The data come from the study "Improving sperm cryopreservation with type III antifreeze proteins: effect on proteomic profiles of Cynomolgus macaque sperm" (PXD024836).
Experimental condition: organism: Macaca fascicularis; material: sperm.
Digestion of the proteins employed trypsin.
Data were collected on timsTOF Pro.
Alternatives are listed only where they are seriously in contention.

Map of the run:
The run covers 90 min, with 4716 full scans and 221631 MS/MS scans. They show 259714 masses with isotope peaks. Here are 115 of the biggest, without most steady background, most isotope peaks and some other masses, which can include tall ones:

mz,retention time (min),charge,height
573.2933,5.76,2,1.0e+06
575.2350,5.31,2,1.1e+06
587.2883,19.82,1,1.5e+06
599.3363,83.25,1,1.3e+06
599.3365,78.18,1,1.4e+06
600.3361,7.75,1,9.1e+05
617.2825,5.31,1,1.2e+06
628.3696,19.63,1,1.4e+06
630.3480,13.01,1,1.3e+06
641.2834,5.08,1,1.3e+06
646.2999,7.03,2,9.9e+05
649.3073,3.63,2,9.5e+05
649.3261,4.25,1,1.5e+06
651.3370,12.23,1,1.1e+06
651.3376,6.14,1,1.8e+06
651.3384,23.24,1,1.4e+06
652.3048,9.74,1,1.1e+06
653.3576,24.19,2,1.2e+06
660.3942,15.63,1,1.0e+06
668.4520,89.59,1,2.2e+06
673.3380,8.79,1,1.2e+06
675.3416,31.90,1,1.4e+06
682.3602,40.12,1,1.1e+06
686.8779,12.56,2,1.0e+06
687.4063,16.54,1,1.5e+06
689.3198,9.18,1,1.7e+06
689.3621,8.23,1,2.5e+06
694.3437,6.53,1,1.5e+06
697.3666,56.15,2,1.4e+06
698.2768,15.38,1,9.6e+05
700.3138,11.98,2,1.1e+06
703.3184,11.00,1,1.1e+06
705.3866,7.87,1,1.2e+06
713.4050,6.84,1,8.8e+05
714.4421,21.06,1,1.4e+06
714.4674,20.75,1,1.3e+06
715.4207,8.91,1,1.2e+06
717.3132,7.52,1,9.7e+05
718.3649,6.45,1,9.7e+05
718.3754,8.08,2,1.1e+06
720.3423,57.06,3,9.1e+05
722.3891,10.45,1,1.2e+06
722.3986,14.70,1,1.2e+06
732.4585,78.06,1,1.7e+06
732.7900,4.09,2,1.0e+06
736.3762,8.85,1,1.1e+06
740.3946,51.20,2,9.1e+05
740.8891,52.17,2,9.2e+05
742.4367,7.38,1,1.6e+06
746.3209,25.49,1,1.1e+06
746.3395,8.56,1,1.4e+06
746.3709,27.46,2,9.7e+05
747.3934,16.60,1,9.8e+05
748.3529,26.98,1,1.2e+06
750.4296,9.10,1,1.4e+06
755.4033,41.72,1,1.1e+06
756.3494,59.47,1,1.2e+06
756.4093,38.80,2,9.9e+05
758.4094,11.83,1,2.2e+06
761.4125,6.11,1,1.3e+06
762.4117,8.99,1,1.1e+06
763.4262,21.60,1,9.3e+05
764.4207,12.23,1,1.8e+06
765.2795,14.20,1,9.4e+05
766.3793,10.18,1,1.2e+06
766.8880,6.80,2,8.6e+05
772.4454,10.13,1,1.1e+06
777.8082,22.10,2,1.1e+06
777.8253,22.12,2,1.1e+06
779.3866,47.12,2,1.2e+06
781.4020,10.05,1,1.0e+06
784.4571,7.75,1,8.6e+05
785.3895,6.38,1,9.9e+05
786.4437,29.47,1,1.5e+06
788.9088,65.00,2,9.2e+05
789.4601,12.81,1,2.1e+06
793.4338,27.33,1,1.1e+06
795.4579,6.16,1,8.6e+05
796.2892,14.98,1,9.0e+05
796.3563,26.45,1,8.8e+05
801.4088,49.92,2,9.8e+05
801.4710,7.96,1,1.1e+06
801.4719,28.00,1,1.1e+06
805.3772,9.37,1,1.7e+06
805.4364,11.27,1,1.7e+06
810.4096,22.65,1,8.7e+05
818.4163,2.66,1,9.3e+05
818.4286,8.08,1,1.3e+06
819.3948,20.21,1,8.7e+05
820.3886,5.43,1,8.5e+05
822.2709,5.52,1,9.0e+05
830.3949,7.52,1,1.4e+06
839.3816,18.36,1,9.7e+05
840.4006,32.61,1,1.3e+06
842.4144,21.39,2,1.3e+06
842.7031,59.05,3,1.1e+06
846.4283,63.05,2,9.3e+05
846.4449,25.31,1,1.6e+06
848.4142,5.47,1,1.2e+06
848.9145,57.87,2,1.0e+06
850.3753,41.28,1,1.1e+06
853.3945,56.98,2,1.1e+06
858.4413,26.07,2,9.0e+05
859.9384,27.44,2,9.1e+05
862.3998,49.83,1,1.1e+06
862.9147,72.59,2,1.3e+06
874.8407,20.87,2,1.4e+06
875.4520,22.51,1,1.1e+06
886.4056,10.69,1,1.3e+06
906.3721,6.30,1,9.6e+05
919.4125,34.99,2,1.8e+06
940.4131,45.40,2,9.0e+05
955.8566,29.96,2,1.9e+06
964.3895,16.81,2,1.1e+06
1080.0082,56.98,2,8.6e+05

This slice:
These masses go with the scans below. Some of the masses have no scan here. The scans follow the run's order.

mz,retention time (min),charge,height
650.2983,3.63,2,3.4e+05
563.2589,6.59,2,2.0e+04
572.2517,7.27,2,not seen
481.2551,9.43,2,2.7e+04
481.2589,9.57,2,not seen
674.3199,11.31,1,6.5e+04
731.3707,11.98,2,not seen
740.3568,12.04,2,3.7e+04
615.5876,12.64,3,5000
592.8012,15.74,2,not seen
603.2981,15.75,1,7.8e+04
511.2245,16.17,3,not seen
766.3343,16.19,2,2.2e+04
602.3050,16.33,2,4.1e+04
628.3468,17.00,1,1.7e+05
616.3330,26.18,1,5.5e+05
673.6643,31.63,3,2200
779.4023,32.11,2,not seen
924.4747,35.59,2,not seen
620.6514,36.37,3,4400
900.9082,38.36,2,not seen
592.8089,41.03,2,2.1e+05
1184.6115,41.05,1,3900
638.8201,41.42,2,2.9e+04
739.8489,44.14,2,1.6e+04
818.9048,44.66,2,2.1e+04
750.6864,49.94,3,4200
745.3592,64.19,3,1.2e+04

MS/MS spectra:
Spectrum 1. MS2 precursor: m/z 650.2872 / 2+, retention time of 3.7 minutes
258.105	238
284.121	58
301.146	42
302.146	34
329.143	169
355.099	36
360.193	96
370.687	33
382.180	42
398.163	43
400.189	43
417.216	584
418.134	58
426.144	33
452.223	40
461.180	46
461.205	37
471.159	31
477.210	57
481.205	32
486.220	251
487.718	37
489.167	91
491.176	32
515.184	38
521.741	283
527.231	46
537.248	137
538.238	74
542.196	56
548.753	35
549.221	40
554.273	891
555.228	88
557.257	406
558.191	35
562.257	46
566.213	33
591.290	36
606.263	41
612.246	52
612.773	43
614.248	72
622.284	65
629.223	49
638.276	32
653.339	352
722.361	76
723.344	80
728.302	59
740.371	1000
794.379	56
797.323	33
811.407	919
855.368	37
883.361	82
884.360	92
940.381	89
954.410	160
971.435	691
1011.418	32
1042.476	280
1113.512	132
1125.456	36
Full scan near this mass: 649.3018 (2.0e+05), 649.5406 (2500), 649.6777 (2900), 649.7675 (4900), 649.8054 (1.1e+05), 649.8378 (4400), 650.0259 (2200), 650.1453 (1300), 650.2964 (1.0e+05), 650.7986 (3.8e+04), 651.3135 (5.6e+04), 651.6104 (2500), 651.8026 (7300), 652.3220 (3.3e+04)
Peak labels:
740.371,y7
811.407,y8
554.273,y5
971.435,y9
417.216,y4
557.257,y11++
653.339,y6
521.741,y10++
1042.476,y10
486.220,y9++
258.105,b3
329.143,b4
954.410,y9-NH3
537.248,y5-NH3
1113.512,y11
360.193,y3
884.360,b9 isotope
489.167,b5
940.381,b10
883.361,b9
723.344,y7-NH3
722.361,y7-H2O
728.302,b8-H2O
477.210,y9-H2O++
794.379,y8-NH3
542.196,b6-H2O
629.223,b7-H2O
400.189,y4-NH3
612.773,y12-H2O++
301.146,a4
855.368,a9
1125.456,b12
370.687,y7++
1011.418,b11
471.159,b5-H2O
Sequence: GEAAC(cam)ASVHGANR, probability 0.99

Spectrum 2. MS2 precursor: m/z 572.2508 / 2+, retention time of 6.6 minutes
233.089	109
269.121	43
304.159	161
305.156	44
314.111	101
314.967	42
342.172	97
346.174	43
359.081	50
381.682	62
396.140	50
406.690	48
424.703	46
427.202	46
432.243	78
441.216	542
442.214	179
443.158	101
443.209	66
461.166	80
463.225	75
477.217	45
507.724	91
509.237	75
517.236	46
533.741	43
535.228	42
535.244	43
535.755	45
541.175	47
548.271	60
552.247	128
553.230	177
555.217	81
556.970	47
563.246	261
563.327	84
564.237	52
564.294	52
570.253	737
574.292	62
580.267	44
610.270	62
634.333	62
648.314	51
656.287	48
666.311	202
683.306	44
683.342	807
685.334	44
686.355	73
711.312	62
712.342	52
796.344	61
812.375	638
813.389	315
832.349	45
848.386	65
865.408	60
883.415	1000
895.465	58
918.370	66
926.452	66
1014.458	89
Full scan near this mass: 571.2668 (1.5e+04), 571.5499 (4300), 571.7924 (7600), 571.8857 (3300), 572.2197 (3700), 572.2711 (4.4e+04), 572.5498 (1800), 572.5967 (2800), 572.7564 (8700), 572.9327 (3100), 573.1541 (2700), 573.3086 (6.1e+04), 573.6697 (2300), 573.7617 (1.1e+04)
Peak labels:
883.415,y7
683.342,y5
570.253,y4
812.375,y6
441.216,y3
563.246,parent-H2O++
666.311,y5-NH3
442.214,y7++
553.230,y4-NH3
304.159,y2
552.247,y4-H2O
233.089,a2
314.111,b3-H2O
443.158,b4-H2O
342.172,y5++
507.724,y8++
1014.458,y8
461.166,b4
443.209,internal-AELE
865.408,y7-H2O
406.690,y6++
Sequence: EMAELEHER, probability 0.99

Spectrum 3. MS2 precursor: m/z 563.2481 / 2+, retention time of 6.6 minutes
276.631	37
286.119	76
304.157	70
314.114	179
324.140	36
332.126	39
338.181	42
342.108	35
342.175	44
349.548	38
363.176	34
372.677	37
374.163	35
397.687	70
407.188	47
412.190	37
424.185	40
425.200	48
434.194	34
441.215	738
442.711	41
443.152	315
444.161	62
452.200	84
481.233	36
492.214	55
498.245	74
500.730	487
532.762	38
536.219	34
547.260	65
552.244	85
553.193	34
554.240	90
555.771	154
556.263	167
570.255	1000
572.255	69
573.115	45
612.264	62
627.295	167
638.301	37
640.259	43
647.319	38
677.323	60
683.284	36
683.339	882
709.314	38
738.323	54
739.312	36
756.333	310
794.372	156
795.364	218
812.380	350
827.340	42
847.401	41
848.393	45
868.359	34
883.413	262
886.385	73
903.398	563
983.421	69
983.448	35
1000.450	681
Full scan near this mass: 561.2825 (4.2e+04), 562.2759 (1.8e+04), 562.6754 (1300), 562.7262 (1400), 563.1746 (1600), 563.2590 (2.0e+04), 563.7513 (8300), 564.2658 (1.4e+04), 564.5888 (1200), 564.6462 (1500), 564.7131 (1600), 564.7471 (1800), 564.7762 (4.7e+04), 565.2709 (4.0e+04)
Compared with scan 2, the neutral mass is about 18.01 Da lighter. Recurring here: scan 2's y2, y3, y4, y5, y5++, y6 and y7. Moved by the same mass: that scan's b4 to 443.152.
Peak labels:
570.255,y4
683.339,y5
441.215,y3
812.380,y6
443.152,b4
883.413,y7
795.364,y6-NH3
314.114,b3
794.372,y6-H2O
554.240,parent-H2O++
552.244,y4-H2O
286.119,a3
304.157,y2
397.687,y6-H2O++
342.175,y5++
424.185,y3-NH3
332.126,internal-MAE
276.631,y4-H2O++
Sequence: (pyro)-EMAELEHER, probability 0.75; alternatively other, probability 0.25

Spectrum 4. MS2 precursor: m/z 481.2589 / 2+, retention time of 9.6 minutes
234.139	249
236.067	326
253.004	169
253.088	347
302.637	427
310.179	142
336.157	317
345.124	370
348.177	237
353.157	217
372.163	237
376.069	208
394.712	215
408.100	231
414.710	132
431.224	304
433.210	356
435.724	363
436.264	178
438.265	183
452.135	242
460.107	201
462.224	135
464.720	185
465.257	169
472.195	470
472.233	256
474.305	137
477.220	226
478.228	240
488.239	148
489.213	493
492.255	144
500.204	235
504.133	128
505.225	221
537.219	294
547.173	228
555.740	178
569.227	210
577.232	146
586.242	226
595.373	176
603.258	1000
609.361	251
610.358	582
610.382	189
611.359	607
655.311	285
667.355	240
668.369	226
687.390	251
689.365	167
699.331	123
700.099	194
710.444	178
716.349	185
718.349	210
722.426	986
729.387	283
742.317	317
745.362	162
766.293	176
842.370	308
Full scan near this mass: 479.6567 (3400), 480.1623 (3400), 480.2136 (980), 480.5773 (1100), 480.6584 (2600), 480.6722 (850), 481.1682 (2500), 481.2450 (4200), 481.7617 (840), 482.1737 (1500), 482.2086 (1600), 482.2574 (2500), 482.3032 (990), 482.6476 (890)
Peak labels:
603.258,b5
610.358,y5
489.213,b4
586.242,b5-NH3
716.349,b6
699.331,b6-NH3
Sequence: DHVHNLVK, probability 0.95

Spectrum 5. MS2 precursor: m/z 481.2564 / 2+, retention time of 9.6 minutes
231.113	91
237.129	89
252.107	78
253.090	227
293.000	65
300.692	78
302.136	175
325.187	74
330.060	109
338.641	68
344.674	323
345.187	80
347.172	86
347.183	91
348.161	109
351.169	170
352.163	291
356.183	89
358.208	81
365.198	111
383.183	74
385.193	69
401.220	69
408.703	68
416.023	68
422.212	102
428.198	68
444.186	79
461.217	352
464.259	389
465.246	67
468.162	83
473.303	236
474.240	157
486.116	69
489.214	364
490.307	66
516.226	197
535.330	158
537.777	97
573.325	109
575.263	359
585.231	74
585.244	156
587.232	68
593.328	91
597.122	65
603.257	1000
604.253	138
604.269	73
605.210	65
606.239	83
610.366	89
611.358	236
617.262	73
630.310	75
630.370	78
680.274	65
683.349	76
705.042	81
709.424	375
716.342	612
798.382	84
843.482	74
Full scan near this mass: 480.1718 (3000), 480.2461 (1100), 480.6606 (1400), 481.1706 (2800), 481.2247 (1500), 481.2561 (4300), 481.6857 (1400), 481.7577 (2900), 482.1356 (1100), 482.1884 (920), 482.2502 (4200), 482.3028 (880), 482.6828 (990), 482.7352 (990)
The same precursor as scan 4 and at about the same time. Recurring here: scan 4's b4, b5, b6 and y5.
Peak labels:
603.257,b5
716.342,b6
464.259,internal-VHNL
709.424,y6
489.214,b4
575.263,a5
461.217,a4
352.163,b3
473.303,y4
253.090,b2
302.136,b5++
585.244,b5-H2O
593.328,y5-NH3
610.366,y5
798.382,b7-NH3
Sequence: DHVHNLVK, probability 0.95

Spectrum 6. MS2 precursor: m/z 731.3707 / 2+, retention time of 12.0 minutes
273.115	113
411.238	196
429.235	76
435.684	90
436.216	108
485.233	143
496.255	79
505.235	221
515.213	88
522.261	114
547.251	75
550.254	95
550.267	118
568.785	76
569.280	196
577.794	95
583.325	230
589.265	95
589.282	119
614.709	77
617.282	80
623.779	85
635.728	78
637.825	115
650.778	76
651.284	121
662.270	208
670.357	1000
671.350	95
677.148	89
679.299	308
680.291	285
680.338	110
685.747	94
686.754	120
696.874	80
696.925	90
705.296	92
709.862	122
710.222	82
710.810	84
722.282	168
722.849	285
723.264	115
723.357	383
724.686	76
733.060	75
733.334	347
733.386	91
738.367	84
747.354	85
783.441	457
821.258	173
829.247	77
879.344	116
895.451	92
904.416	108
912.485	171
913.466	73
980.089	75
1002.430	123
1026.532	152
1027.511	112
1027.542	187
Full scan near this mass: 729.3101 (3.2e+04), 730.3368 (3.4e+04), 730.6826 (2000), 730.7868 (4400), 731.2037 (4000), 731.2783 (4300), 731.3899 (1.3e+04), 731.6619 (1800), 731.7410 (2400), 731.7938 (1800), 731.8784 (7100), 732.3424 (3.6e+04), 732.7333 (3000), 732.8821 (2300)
Peak labels:
670.357,y6
783.441,y7
723.357,parent-NH3++ isotope
679.299,b6
722.849,parent-NH3++
583.325,y5
662.270,b6-NH3
411.238,y3
569.280,y10-NH3++
1027.542,y9 isotope
912.485,y8
1026.532,y9
485.233,internal-QNEI
522.261,a5
436.216,b4
550.254,b5
577.794,y10++
895.451,y8-NH3
568.785,y10-H2O++
Sequence: (pyro)-EPVQNEISATHVR, probability 0.65; alternatively other, probability 0.35

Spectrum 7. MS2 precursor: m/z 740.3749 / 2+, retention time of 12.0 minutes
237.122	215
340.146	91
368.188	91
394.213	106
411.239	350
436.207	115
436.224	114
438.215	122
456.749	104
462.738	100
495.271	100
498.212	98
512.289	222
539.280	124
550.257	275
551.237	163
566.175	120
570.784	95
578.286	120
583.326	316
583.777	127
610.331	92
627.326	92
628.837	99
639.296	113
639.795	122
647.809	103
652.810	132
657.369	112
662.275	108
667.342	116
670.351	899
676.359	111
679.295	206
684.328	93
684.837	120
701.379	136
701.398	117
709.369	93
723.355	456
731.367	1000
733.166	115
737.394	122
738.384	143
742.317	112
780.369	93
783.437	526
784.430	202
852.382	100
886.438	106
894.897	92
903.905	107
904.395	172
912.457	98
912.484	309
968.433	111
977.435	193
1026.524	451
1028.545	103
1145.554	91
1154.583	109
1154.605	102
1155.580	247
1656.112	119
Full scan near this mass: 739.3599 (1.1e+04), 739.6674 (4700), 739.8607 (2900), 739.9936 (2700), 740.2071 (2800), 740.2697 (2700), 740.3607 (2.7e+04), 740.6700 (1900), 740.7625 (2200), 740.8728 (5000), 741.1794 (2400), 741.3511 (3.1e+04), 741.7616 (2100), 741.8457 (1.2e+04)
Peak labels:
731.367,parent-H2O++
670.351,y6
783.437,y7
1026.524,y9
411.239,y3
583.326,y5
912.484,y8
550.257,b5-H2O
512.289,y4
679.295,b6-H2O
551.237,b5-NH3
667.342,y12-NH3++
436.224,b4-H2O
1154.583,y10
394.213,y3-NH3
456.749,y8++
495.271,y4-NH3
627.326,y11++
Sequence: EPVQNEISATHVR, probability 0.99

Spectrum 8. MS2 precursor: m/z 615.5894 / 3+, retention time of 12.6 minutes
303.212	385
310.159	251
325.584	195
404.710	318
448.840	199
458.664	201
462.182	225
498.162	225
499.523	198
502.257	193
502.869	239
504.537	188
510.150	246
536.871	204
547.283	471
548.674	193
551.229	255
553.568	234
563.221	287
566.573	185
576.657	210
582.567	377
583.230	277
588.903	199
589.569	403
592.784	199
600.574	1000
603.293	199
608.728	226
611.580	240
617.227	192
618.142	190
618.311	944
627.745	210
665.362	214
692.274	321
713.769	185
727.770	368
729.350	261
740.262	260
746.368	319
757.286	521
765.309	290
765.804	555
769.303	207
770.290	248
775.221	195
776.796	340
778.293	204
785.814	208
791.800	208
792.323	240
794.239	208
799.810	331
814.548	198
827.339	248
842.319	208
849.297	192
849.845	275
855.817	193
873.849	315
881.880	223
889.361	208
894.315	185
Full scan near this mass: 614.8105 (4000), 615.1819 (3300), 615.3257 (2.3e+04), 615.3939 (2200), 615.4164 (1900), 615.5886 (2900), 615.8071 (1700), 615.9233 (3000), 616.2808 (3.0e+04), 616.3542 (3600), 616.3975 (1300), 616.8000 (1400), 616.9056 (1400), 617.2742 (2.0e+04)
Peak labels: no ion series assigned
Sequence: no reliable match

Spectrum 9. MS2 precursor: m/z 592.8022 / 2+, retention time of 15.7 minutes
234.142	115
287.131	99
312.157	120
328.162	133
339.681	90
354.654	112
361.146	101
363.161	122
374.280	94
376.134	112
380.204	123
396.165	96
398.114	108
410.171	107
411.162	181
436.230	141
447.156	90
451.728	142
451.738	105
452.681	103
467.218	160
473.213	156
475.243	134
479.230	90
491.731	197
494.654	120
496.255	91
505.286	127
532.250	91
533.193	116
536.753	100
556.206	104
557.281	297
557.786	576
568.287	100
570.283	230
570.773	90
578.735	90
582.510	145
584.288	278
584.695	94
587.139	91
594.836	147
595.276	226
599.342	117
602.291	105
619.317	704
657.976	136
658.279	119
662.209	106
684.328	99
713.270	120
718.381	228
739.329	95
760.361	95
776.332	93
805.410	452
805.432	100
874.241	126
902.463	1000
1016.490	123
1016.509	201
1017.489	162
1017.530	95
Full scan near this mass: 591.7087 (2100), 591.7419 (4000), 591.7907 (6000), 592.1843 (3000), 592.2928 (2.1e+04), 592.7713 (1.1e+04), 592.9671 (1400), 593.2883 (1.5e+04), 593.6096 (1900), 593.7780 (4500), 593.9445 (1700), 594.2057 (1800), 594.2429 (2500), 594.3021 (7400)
Peak labels:
902.463,y8
619.317,y5
805.410,y7
557.281,y10++
584.288,parent-NH3++
570.283,internal-PSVSQA
718.381,y6
1016.509,y9
467.218,b5
473.213,internal-SQAW
363.161,b4-NH3
451.738,y8++
602.291,y5-NH3
287.131,internal-SQA
Sequence: APNPSVSQAWK, probability 0.99

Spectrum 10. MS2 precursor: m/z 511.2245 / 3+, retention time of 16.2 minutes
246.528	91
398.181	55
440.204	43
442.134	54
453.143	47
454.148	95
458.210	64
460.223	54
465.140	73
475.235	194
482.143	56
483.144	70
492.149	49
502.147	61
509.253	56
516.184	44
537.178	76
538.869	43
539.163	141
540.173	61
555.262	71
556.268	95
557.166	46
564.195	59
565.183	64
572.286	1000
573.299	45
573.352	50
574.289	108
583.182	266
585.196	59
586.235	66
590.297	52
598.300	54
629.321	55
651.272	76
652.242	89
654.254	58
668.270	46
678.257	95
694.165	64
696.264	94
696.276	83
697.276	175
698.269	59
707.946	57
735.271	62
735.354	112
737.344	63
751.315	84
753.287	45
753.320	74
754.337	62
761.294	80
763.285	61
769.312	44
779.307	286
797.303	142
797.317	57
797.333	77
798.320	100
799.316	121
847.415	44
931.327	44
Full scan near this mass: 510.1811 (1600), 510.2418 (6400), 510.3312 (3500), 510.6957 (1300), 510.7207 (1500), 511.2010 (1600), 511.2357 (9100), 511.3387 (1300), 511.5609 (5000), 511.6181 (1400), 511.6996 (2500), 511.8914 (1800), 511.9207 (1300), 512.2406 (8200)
Peak labels:
572.286,y4
779.307,b8-H2O
583.182,b6
475.235,y3
735.354,y5
454.148,a5
678.257,b7-H2O
696.276,b7
555.262,y4-NH3
458.210,y3-NH3
565.183,b6-H2O
797.317,b8
482.143,b5
398.181,internal-PYH
Sequence: C(pyrocam)GGSHTLTYPYHR, probability 0.70; alternatively other, probability 0.30

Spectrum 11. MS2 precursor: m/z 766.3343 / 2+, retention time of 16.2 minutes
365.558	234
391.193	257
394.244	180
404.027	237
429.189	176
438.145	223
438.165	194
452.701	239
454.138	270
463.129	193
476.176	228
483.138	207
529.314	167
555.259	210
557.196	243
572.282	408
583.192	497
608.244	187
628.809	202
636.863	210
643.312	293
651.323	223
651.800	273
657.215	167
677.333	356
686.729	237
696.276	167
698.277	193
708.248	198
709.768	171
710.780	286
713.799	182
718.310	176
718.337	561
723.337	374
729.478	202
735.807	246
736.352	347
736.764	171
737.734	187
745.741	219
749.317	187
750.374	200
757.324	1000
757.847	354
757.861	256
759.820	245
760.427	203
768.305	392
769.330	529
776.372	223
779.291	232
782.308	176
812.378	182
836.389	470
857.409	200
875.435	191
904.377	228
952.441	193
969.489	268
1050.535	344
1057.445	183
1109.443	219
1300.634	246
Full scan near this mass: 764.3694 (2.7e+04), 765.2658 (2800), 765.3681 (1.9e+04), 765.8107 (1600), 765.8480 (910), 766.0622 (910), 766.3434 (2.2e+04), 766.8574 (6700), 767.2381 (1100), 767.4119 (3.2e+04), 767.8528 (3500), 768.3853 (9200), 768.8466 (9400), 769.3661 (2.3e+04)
Peak labels: no ion series assigned
Sequence: no peptide assigned

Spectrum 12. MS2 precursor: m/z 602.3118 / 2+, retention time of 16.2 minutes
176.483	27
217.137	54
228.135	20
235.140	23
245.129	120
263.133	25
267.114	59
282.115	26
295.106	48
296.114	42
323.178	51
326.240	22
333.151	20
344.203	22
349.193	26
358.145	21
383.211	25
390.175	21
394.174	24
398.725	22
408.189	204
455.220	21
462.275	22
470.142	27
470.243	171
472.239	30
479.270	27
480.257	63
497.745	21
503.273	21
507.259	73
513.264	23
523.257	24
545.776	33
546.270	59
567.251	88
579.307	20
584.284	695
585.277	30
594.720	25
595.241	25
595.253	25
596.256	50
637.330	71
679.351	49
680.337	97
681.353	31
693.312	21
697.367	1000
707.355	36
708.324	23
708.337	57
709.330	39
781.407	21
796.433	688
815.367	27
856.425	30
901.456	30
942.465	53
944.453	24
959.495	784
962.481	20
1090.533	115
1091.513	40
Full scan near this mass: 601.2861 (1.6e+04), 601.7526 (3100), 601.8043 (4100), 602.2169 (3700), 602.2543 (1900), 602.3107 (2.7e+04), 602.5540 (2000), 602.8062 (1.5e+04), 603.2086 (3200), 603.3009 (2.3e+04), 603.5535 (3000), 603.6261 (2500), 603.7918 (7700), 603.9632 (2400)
Peak labels:
697.367,y6
959.495,y8
584.284,y5
796.433,y7
408.189,b3
470.243,y4
245.129,b2
1090.533,y9
680.337,y6-NH3
567.251,y5-NH3
507.259,b4
480.257,y8++
267.114,internal-MY-CO
217.137,a2
942.465,y8-NH3
679.351,y6-H2O
295.106,internal-MY
545.776,y9++
383.211,y3
394.174,internal-MYV
398.725,y7++
Sequence: LMYVINSAHR, probability 0.99

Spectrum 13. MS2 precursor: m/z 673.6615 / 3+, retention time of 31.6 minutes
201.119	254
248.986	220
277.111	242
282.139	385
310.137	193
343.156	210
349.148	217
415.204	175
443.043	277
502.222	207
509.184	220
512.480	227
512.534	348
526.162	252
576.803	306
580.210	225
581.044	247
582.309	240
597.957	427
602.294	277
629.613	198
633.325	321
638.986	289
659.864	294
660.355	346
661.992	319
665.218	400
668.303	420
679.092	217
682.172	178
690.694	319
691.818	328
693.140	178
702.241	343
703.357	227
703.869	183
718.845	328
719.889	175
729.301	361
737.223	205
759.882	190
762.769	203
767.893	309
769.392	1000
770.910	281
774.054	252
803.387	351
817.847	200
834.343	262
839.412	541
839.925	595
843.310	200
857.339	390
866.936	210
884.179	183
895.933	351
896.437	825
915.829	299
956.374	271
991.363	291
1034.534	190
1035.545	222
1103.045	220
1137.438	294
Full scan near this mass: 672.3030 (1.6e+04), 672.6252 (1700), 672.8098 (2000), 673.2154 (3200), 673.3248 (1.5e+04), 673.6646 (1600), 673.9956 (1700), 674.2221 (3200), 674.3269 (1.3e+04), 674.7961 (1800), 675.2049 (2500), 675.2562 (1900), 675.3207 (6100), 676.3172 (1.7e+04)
Peak labels:
769.392,y8
803.387,y16++
895.933,y18++
767.893,y15++
201.119,a2
703.357,y14++
1035.545,y10 isotope
343.156,b3
1034.534,y10
Sequence: DLNAAESGVQHKPSAPQGGR, probability 0.85; alternatively other, probability 0.15

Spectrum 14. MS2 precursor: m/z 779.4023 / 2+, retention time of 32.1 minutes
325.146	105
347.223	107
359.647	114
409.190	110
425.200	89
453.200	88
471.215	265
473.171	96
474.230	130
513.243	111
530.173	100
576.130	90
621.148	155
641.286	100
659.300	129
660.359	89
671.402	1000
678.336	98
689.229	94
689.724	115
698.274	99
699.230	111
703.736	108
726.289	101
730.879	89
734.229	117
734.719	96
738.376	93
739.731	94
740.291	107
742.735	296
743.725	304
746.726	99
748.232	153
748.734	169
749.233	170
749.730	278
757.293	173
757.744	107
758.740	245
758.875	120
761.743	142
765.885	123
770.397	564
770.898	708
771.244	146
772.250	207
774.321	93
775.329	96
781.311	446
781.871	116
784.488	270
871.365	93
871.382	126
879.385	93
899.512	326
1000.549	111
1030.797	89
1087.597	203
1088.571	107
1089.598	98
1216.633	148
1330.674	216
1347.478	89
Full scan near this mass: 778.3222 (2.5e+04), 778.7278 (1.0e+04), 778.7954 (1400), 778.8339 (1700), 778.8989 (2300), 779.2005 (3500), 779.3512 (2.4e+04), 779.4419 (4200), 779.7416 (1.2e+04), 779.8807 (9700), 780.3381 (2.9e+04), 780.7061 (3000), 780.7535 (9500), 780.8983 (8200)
Peak labels:
671.402,y6
770.898,parent-NH3++
770.397,parent-H2O++
899.512,y8
784.488,y7
471.215,b4
1330.674,y12
1087.597,y10
757.293,b7-NH3
1216.633,y11
659.300,b6
1000.549,y9
347.223,y3
325.146,b3-NH3
641.286,b6-H2O
774.321,b7
453.200,b4-H2O
Sequence: QVNESTDIPNITVK, probability 0.99

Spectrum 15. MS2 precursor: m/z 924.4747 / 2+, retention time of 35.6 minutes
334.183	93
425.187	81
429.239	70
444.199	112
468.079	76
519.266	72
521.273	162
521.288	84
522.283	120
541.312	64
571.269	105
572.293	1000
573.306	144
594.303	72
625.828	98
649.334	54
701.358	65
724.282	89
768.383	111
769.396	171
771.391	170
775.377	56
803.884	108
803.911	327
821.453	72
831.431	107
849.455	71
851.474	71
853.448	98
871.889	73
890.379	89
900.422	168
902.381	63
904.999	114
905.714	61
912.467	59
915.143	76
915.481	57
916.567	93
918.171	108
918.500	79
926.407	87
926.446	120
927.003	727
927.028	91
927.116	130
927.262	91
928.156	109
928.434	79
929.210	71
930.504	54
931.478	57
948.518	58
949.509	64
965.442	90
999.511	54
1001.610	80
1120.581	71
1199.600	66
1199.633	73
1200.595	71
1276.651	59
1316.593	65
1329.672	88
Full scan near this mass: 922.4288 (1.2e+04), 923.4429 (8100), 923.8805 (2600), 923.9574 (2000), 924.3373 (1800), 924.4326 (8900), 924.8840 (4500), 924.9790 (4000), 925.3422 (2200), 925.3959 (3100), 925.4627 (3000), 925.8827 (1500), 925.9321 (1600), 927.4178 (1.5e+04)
Peak labels:
572.293,y5
803.911,y15++
771.391,y7
900.422,y8
768.383,y14++
831.431,b9-H2O
853.448,y16++
521.288,b6
1199.633,y11
821.453,a9
849.455,b9
1276.651,b13
948.518,b10
915.481,parent-H2O++
931.478,b10-NH3
649.334,b7
930.504,b10-H2O
999.511,y9
Sequence: AAVAHAQSLVEAQPNVDK, probability 0.99

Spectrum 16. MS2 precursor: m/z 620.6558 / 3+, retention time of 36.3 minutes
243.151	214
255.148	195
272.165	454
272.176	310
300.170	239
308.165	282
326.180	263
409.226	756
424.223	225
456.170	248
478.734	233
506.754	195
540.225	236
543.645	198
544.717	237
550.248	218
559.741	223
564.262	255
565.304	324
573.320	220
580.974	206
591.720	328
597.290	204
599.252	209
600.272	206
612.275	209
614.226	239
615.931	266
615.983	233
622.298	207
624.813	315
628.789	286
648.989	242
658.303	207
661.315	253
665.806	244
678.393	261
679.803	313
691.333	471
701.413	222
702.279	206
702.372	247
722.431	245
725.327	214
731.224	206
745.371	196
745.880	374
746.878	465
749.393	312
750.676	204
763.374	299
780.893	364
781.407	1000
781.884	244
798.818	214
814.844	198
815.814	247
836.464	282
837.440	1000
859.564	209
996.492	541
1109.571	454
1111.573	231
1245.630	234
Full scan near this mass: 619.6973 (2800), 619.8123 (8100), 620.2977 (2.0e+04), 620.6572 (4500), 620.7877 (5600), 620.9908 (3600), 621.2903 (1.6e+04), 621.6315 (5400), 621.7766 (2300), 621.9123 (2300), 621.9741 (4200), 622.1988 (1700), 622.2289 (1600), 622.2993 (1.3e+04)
Peak labels:
837.440,y16++
409.226,y3
996.492,y9
1109.571,y10
780.893,y15++
272.176,y2
836.464,y8
722.431,y6
300.170,b2
745.371,y14++
255.148,y2-NH3
Sequence: WLASVGHIC(cam)GGSLIHPR, probability 0.99

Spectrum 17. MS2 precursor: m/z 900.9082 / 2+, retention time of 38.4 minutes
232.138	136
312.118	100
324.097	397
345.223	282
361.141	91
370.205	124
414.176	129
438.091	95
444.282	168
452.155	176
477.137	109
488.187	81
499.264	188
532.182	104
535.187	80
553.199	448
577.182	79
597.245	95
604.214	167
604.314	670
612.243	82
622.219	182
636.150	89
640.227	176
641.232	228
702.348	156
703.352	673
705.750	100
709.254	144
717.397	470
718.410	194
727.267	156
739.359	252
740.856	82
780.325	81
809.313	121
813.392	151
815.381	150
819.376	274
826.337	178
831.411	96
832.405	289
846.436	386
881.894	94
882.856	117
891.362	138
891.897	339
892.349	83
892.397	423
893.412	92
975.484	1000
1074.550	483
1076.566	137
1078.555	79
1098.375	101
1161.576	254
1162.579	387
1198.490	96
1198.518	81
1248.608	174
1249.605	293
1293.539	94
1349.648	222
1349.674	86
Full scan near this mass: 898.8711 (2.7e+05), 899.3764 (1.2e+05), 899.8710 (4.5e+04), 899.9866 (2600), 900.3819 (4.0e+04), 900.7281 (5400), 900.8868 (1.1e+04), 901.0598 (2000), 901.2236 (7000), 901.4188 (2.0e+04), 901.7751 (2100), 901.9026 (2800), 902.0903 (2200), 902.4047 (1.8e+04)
Peak labels:
975.484,y8
604.314,y5
1074.550,y9
717.397,y6
553.199,b4
892.397,parent-NH3++
324.097,b2
846.436,y7
891.897,parent-H2O++
345.223,y3
819.376,y14++
1161.576,y10
739.359,y13++
622.219,b5-H2O
826.337,b7
640.227,b5
452.155,b3
1248.608,y11
444.282,y4
727.267,b6
709.254,b6-H2O
232.138,y2
809.313,b7-NH3
1349.674,y12
612.243,a5
535.187,b4-H2O
Sequence: YC(cam)QTSSVEEIC(cam)VLGR, probability 0.99

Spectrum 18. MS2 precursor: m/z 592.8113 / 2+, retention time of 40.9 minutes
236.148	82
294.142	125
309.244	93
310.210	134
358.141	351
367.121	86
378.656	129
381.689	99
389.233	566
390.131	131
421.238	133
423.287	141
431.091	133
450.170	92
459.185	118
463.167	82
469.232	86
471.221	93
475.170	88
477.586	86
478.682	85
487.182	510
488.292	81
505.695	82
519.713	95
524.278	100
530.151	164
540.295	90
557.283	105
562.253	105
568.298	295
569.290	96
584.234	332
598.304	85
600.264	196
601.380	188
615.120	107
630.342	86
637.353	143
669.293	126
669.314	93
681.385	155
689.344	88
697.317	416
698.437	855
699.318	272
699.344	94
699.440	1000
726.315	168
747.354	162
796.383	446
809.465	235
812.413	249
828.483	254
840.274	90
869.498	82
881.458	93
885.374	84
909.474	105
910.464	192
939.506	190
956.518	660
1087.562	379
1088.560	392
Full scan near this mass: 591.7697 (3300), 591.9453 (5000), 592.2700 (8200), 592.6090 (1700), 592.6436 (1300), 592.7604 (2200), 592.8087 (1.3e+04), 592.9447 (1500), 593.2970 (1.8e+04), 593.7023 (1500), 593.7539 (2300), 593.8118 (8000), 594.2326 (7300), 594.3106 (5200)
Peak labels:
698.437,y6
956.518,y8
389.233,y3
487.182,b4
796.383,b7
697.317,b6
1088.560,y9 isotope
1087.562,y9
358.141,b3
584.234,b5
809.465,y7-H2O
939.506,y8-NH3
601.380,y5
310.210,internal-PLV
390.131,internal-MEE
459.185,a4
909.474,b8
Sequence: PMEEPLVIEK, probability 0.99

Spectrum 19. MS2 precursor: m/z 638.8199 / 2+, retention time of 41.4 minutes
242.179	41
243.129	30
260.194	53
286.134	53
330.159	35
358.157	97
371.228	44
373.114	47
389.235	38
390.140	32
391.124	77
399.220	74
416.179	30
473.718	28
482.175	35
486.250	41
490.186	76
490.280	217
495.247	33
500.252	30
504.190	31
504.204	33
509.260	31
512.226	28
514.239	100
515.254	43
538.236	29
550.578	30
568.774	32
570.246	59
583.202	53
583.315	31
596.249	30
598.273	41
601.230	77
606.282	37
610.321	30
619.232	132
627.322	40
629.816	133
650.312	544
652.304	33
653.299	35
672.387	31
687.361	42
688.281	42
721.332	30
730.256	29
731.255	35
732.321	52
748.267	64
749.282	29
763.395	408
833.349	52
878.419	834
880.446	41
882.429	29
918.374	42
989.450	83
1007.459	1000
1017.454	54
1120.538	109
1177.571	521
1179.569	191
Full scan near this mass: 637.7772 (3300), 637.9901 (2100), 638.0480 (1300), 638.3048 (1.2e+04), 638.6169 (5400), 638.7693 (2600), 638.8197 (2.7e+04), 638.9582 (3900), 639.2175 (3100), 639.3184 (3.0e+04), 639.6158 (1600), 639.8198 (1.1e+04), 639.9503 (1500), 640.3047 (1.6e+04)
Peak labels:
1007.459,y8
878.419,y7
650.312,y5
1177.571,y10
763.395,y6
490.280,y4
629.816,parent-H2O++
1120.538,y9
514.239,b5
358.157,internal-IED
989.450,y8-H2O
391.124,internal-C(cam)TE
399.220,b4
1017.454,b9
260.194,y2
373.114,internal-C(cam)TE-H2O
371.228,y3-H2O
242.179,a3
486.250,a5
627.322,b6
389.235,y3
504.204,internal-IC(cam)TE
243.129,internal-IE
Sequence: VGIEDIC(cam)TEIK, probability 0.99

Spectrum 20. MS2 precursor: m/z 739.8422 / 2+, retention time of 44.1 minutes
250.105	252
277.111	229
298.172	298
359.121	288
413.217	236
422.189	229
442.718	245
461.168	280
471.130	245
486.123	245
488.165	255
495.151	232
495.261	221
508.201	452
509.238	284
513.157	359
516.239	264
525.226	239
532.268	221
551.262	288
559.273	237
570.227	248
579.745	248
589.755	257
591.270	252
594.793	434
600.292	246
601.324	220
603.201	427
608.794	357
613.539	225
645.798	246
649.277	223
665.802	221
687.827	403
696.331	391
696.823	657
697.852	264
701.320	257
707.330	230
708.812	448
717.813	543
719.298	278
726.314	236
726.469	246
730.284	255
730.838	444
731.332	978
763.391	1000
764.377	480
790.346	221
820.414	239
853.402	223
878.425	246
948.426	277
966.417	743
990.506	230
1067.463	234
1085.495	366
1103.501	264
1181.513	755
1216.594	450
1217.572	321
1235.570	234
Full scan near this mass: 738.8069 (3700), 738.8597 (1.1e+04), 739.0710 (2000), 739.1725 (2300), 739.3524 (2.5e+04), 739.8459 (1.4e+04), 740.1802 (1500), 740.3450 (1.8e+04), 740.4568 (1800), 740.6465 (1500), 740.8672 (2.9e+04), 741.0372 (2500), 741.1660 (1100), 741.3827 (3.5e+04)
Peak labels:
731.332,parent-NH3++
1181.513,y11
966.417,y9
730.838,parent-H2O++
696.331,y13++
298.172,b3
551.262,y5
948.426,y9-H2O
591.270,y11++
600.292,b6
1067.463,y10
790.346,y7-H2O
Sequence: SPLNTSAEQSDTTK, probability 0.55; alternatively other, probability 0.45

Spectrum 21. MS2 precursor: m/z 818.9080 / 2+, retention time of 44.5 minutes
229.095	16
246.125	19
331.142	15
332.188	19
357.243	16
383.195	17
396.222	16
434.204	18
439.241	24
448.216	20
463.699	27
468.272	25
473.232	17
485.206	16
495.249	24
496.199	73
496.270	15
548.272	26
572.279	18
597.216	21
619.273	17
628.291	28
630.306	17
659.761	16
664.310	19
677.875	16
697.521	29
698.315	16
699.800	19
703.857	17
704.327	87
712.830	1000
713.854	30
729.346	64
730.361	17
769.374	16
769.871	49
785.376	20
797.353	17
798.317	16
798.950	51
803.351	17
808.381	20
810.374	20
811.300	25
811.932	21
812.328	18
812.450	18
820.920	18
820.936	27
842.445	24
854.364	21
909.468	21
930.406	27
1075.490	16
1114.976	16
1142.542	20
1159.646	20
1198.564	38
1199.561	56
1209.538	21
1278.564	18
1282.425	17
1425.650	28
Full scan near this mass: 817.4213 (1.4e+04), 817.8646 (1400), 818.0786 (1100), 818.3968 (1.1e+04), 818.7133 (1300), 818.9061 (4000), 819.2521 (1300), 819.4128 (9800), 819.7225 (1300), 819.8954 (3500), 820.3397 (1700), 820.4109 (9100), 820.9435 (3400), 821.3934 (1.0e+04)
Peak labels:
712.830,y13++
704.327,y13-NH3++
496.199,internal-PEGPD
729.346,y6
1199.561,y11 isotope
1198.564,y11
495.249,y4
842.445,y7
1142.542,b11
332.188,y3
664.310,y12++
769.374,y14++
496.270,b5
Sequence: VLPEGPDSISFYNAK, probability 0.99

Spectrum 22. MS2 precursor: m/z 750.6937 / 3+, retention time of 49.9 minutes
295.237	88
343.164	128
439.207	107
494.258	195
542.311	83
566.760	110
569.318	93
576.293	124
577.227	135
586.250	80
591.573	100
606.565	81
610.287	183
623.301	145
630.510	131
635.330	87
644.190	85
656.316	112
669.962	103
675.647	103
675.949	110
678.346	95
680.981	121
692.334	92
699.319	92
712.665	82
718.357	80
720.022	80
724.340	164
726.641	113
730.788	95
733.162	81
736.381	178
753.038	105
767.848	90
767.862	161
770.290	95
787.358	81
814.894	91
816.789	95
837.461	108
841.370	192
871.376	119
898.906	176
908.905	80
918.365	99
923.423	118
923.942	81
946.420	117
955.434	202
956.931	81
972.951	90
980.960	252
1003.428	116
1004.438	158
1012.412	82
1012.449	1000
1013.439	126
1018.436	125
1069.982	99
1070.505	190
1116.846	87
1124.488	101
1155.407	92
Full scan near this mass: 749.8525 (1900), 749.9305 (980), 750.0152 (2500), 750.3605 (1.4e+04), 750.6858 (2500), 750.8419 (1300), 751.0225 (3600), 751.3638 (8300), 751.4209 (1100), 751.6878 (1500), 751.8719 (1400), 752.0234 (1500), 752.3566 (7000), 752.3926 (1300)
Peak labels:
1012.449,y17++
494.258,y4
841.370,y14++
610.287,y10++
736.381,y6
724.340,y12++
767.862,y13++
623.301,y5
946.420,y16-NH3++
569.318,b5
Sequence: ILDNLM(ox)SDLSC(cam)HVIEPSYK, probability 0.90

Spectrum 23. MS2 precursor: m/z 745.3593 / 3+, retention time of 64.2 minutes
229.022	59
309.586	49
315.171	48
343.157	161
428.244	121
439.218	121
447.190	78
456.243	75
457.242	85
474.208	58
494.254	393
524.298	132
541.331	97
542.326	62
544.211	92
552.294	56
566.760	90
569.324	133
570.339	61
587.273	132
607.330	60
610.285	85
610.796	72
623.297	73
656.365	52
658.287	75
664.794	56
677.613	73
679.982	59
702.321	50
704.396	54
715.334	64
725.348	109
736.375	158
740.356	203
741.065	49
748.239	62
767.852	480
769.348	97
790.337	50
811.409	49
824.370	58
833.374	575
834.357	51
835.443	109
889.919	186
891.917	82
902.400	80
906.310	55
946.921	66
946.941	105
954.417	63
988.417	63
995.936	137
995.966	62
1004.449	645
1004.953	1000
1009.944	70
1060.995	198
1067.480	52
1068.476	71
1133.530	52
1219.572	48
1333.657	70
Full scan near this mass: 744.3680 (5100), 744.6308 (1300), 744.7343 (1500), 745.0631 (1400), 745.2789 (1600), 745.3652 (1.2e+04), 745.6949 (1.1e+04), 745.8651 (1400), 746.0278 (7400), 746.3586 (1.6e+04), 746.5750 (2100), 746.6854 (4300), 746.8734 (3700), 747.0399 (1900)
Against scan 22, this peptide measures about 16.00 Da lighter. The peaks in common include scan 22's b5, y4, y5, y6, y10++ and y13++. Shifted by that mass, divided by the ion's charge: scan 22's y14++ to 833.374, y17++ to 1004.449.
Peak labels:
1004.953,y17++ isotope
1004.449,y17++
833.374,y14++
767.852,y13++
494.254,y4
1060.995,y18++
889.919,y15++
343.157,internal-LDN
736.375,y6
995.936,y17-NH3++
569.324,b5
428.244,a4
439.218,b4-NH3
835.443,y7
946.941,y16++
541.331,a5
566.760,y9++
610.285,y10++
456.243,b4
623.297,y5
715.334,y12-H2O++
824.370,y14-H2O++
552.294,b5-NH3
1219.572,y10
Sequence: ILDNLMSDLSC(cam)HVIEPSYK, probability 0.99

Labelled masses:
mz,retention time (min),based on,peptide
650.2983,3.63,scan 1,GEAAC(cam)ASVHGANR
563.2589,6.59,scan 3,(pyro)-EMAELEHER (uncertain)
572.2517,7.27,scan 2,EMAELEHER
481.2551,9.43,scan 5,DHVHNLVK
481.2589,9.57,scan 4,DHVHNLVK
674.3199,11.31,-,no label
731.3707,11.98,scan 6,(pyro)-EPVQNEISATHVR (uncertain)
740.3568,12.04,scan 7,EPVQNEISATHVR
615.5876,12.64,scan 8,no label
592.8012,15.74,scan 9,APNPSVSQAWK
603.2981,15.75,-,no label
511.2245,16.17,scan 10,C(pyrocam)GGSHTLTYPYHR (uncertain)
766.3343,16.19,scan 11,no label
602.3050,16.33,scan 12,LMYVINSAHR
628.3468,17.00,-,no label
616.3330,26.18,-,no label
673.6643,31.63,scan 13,DLNAAESGVQHKPSAPQGGR
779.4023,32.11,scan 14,QVNESTDIPNITVK
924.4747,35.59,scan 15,AAVAHAQSLVEAQPNVDK
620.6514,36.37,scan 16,WLASVGHIC(cam)GGSLIHPR
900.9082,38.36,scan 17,YC(cam)QTSSVEEIC(cam)VLGR
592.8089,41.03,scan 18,PMEEPLVIEK
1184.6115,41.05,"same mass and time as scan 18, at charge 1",PMEEPLVIEK
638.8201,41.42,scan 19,VGIEDIC(cam)TEIK
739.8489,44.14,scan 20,SPLNTSAEQSDTTK (uncertain)
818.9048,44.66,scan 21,VLPEGPDSISFYNAK
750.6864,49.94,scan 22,ILDNLM(ox)SDLSC(cam)HVIEPSYK
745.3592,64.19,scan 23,ILDNLMSDLSC(cam)HVIEPSYK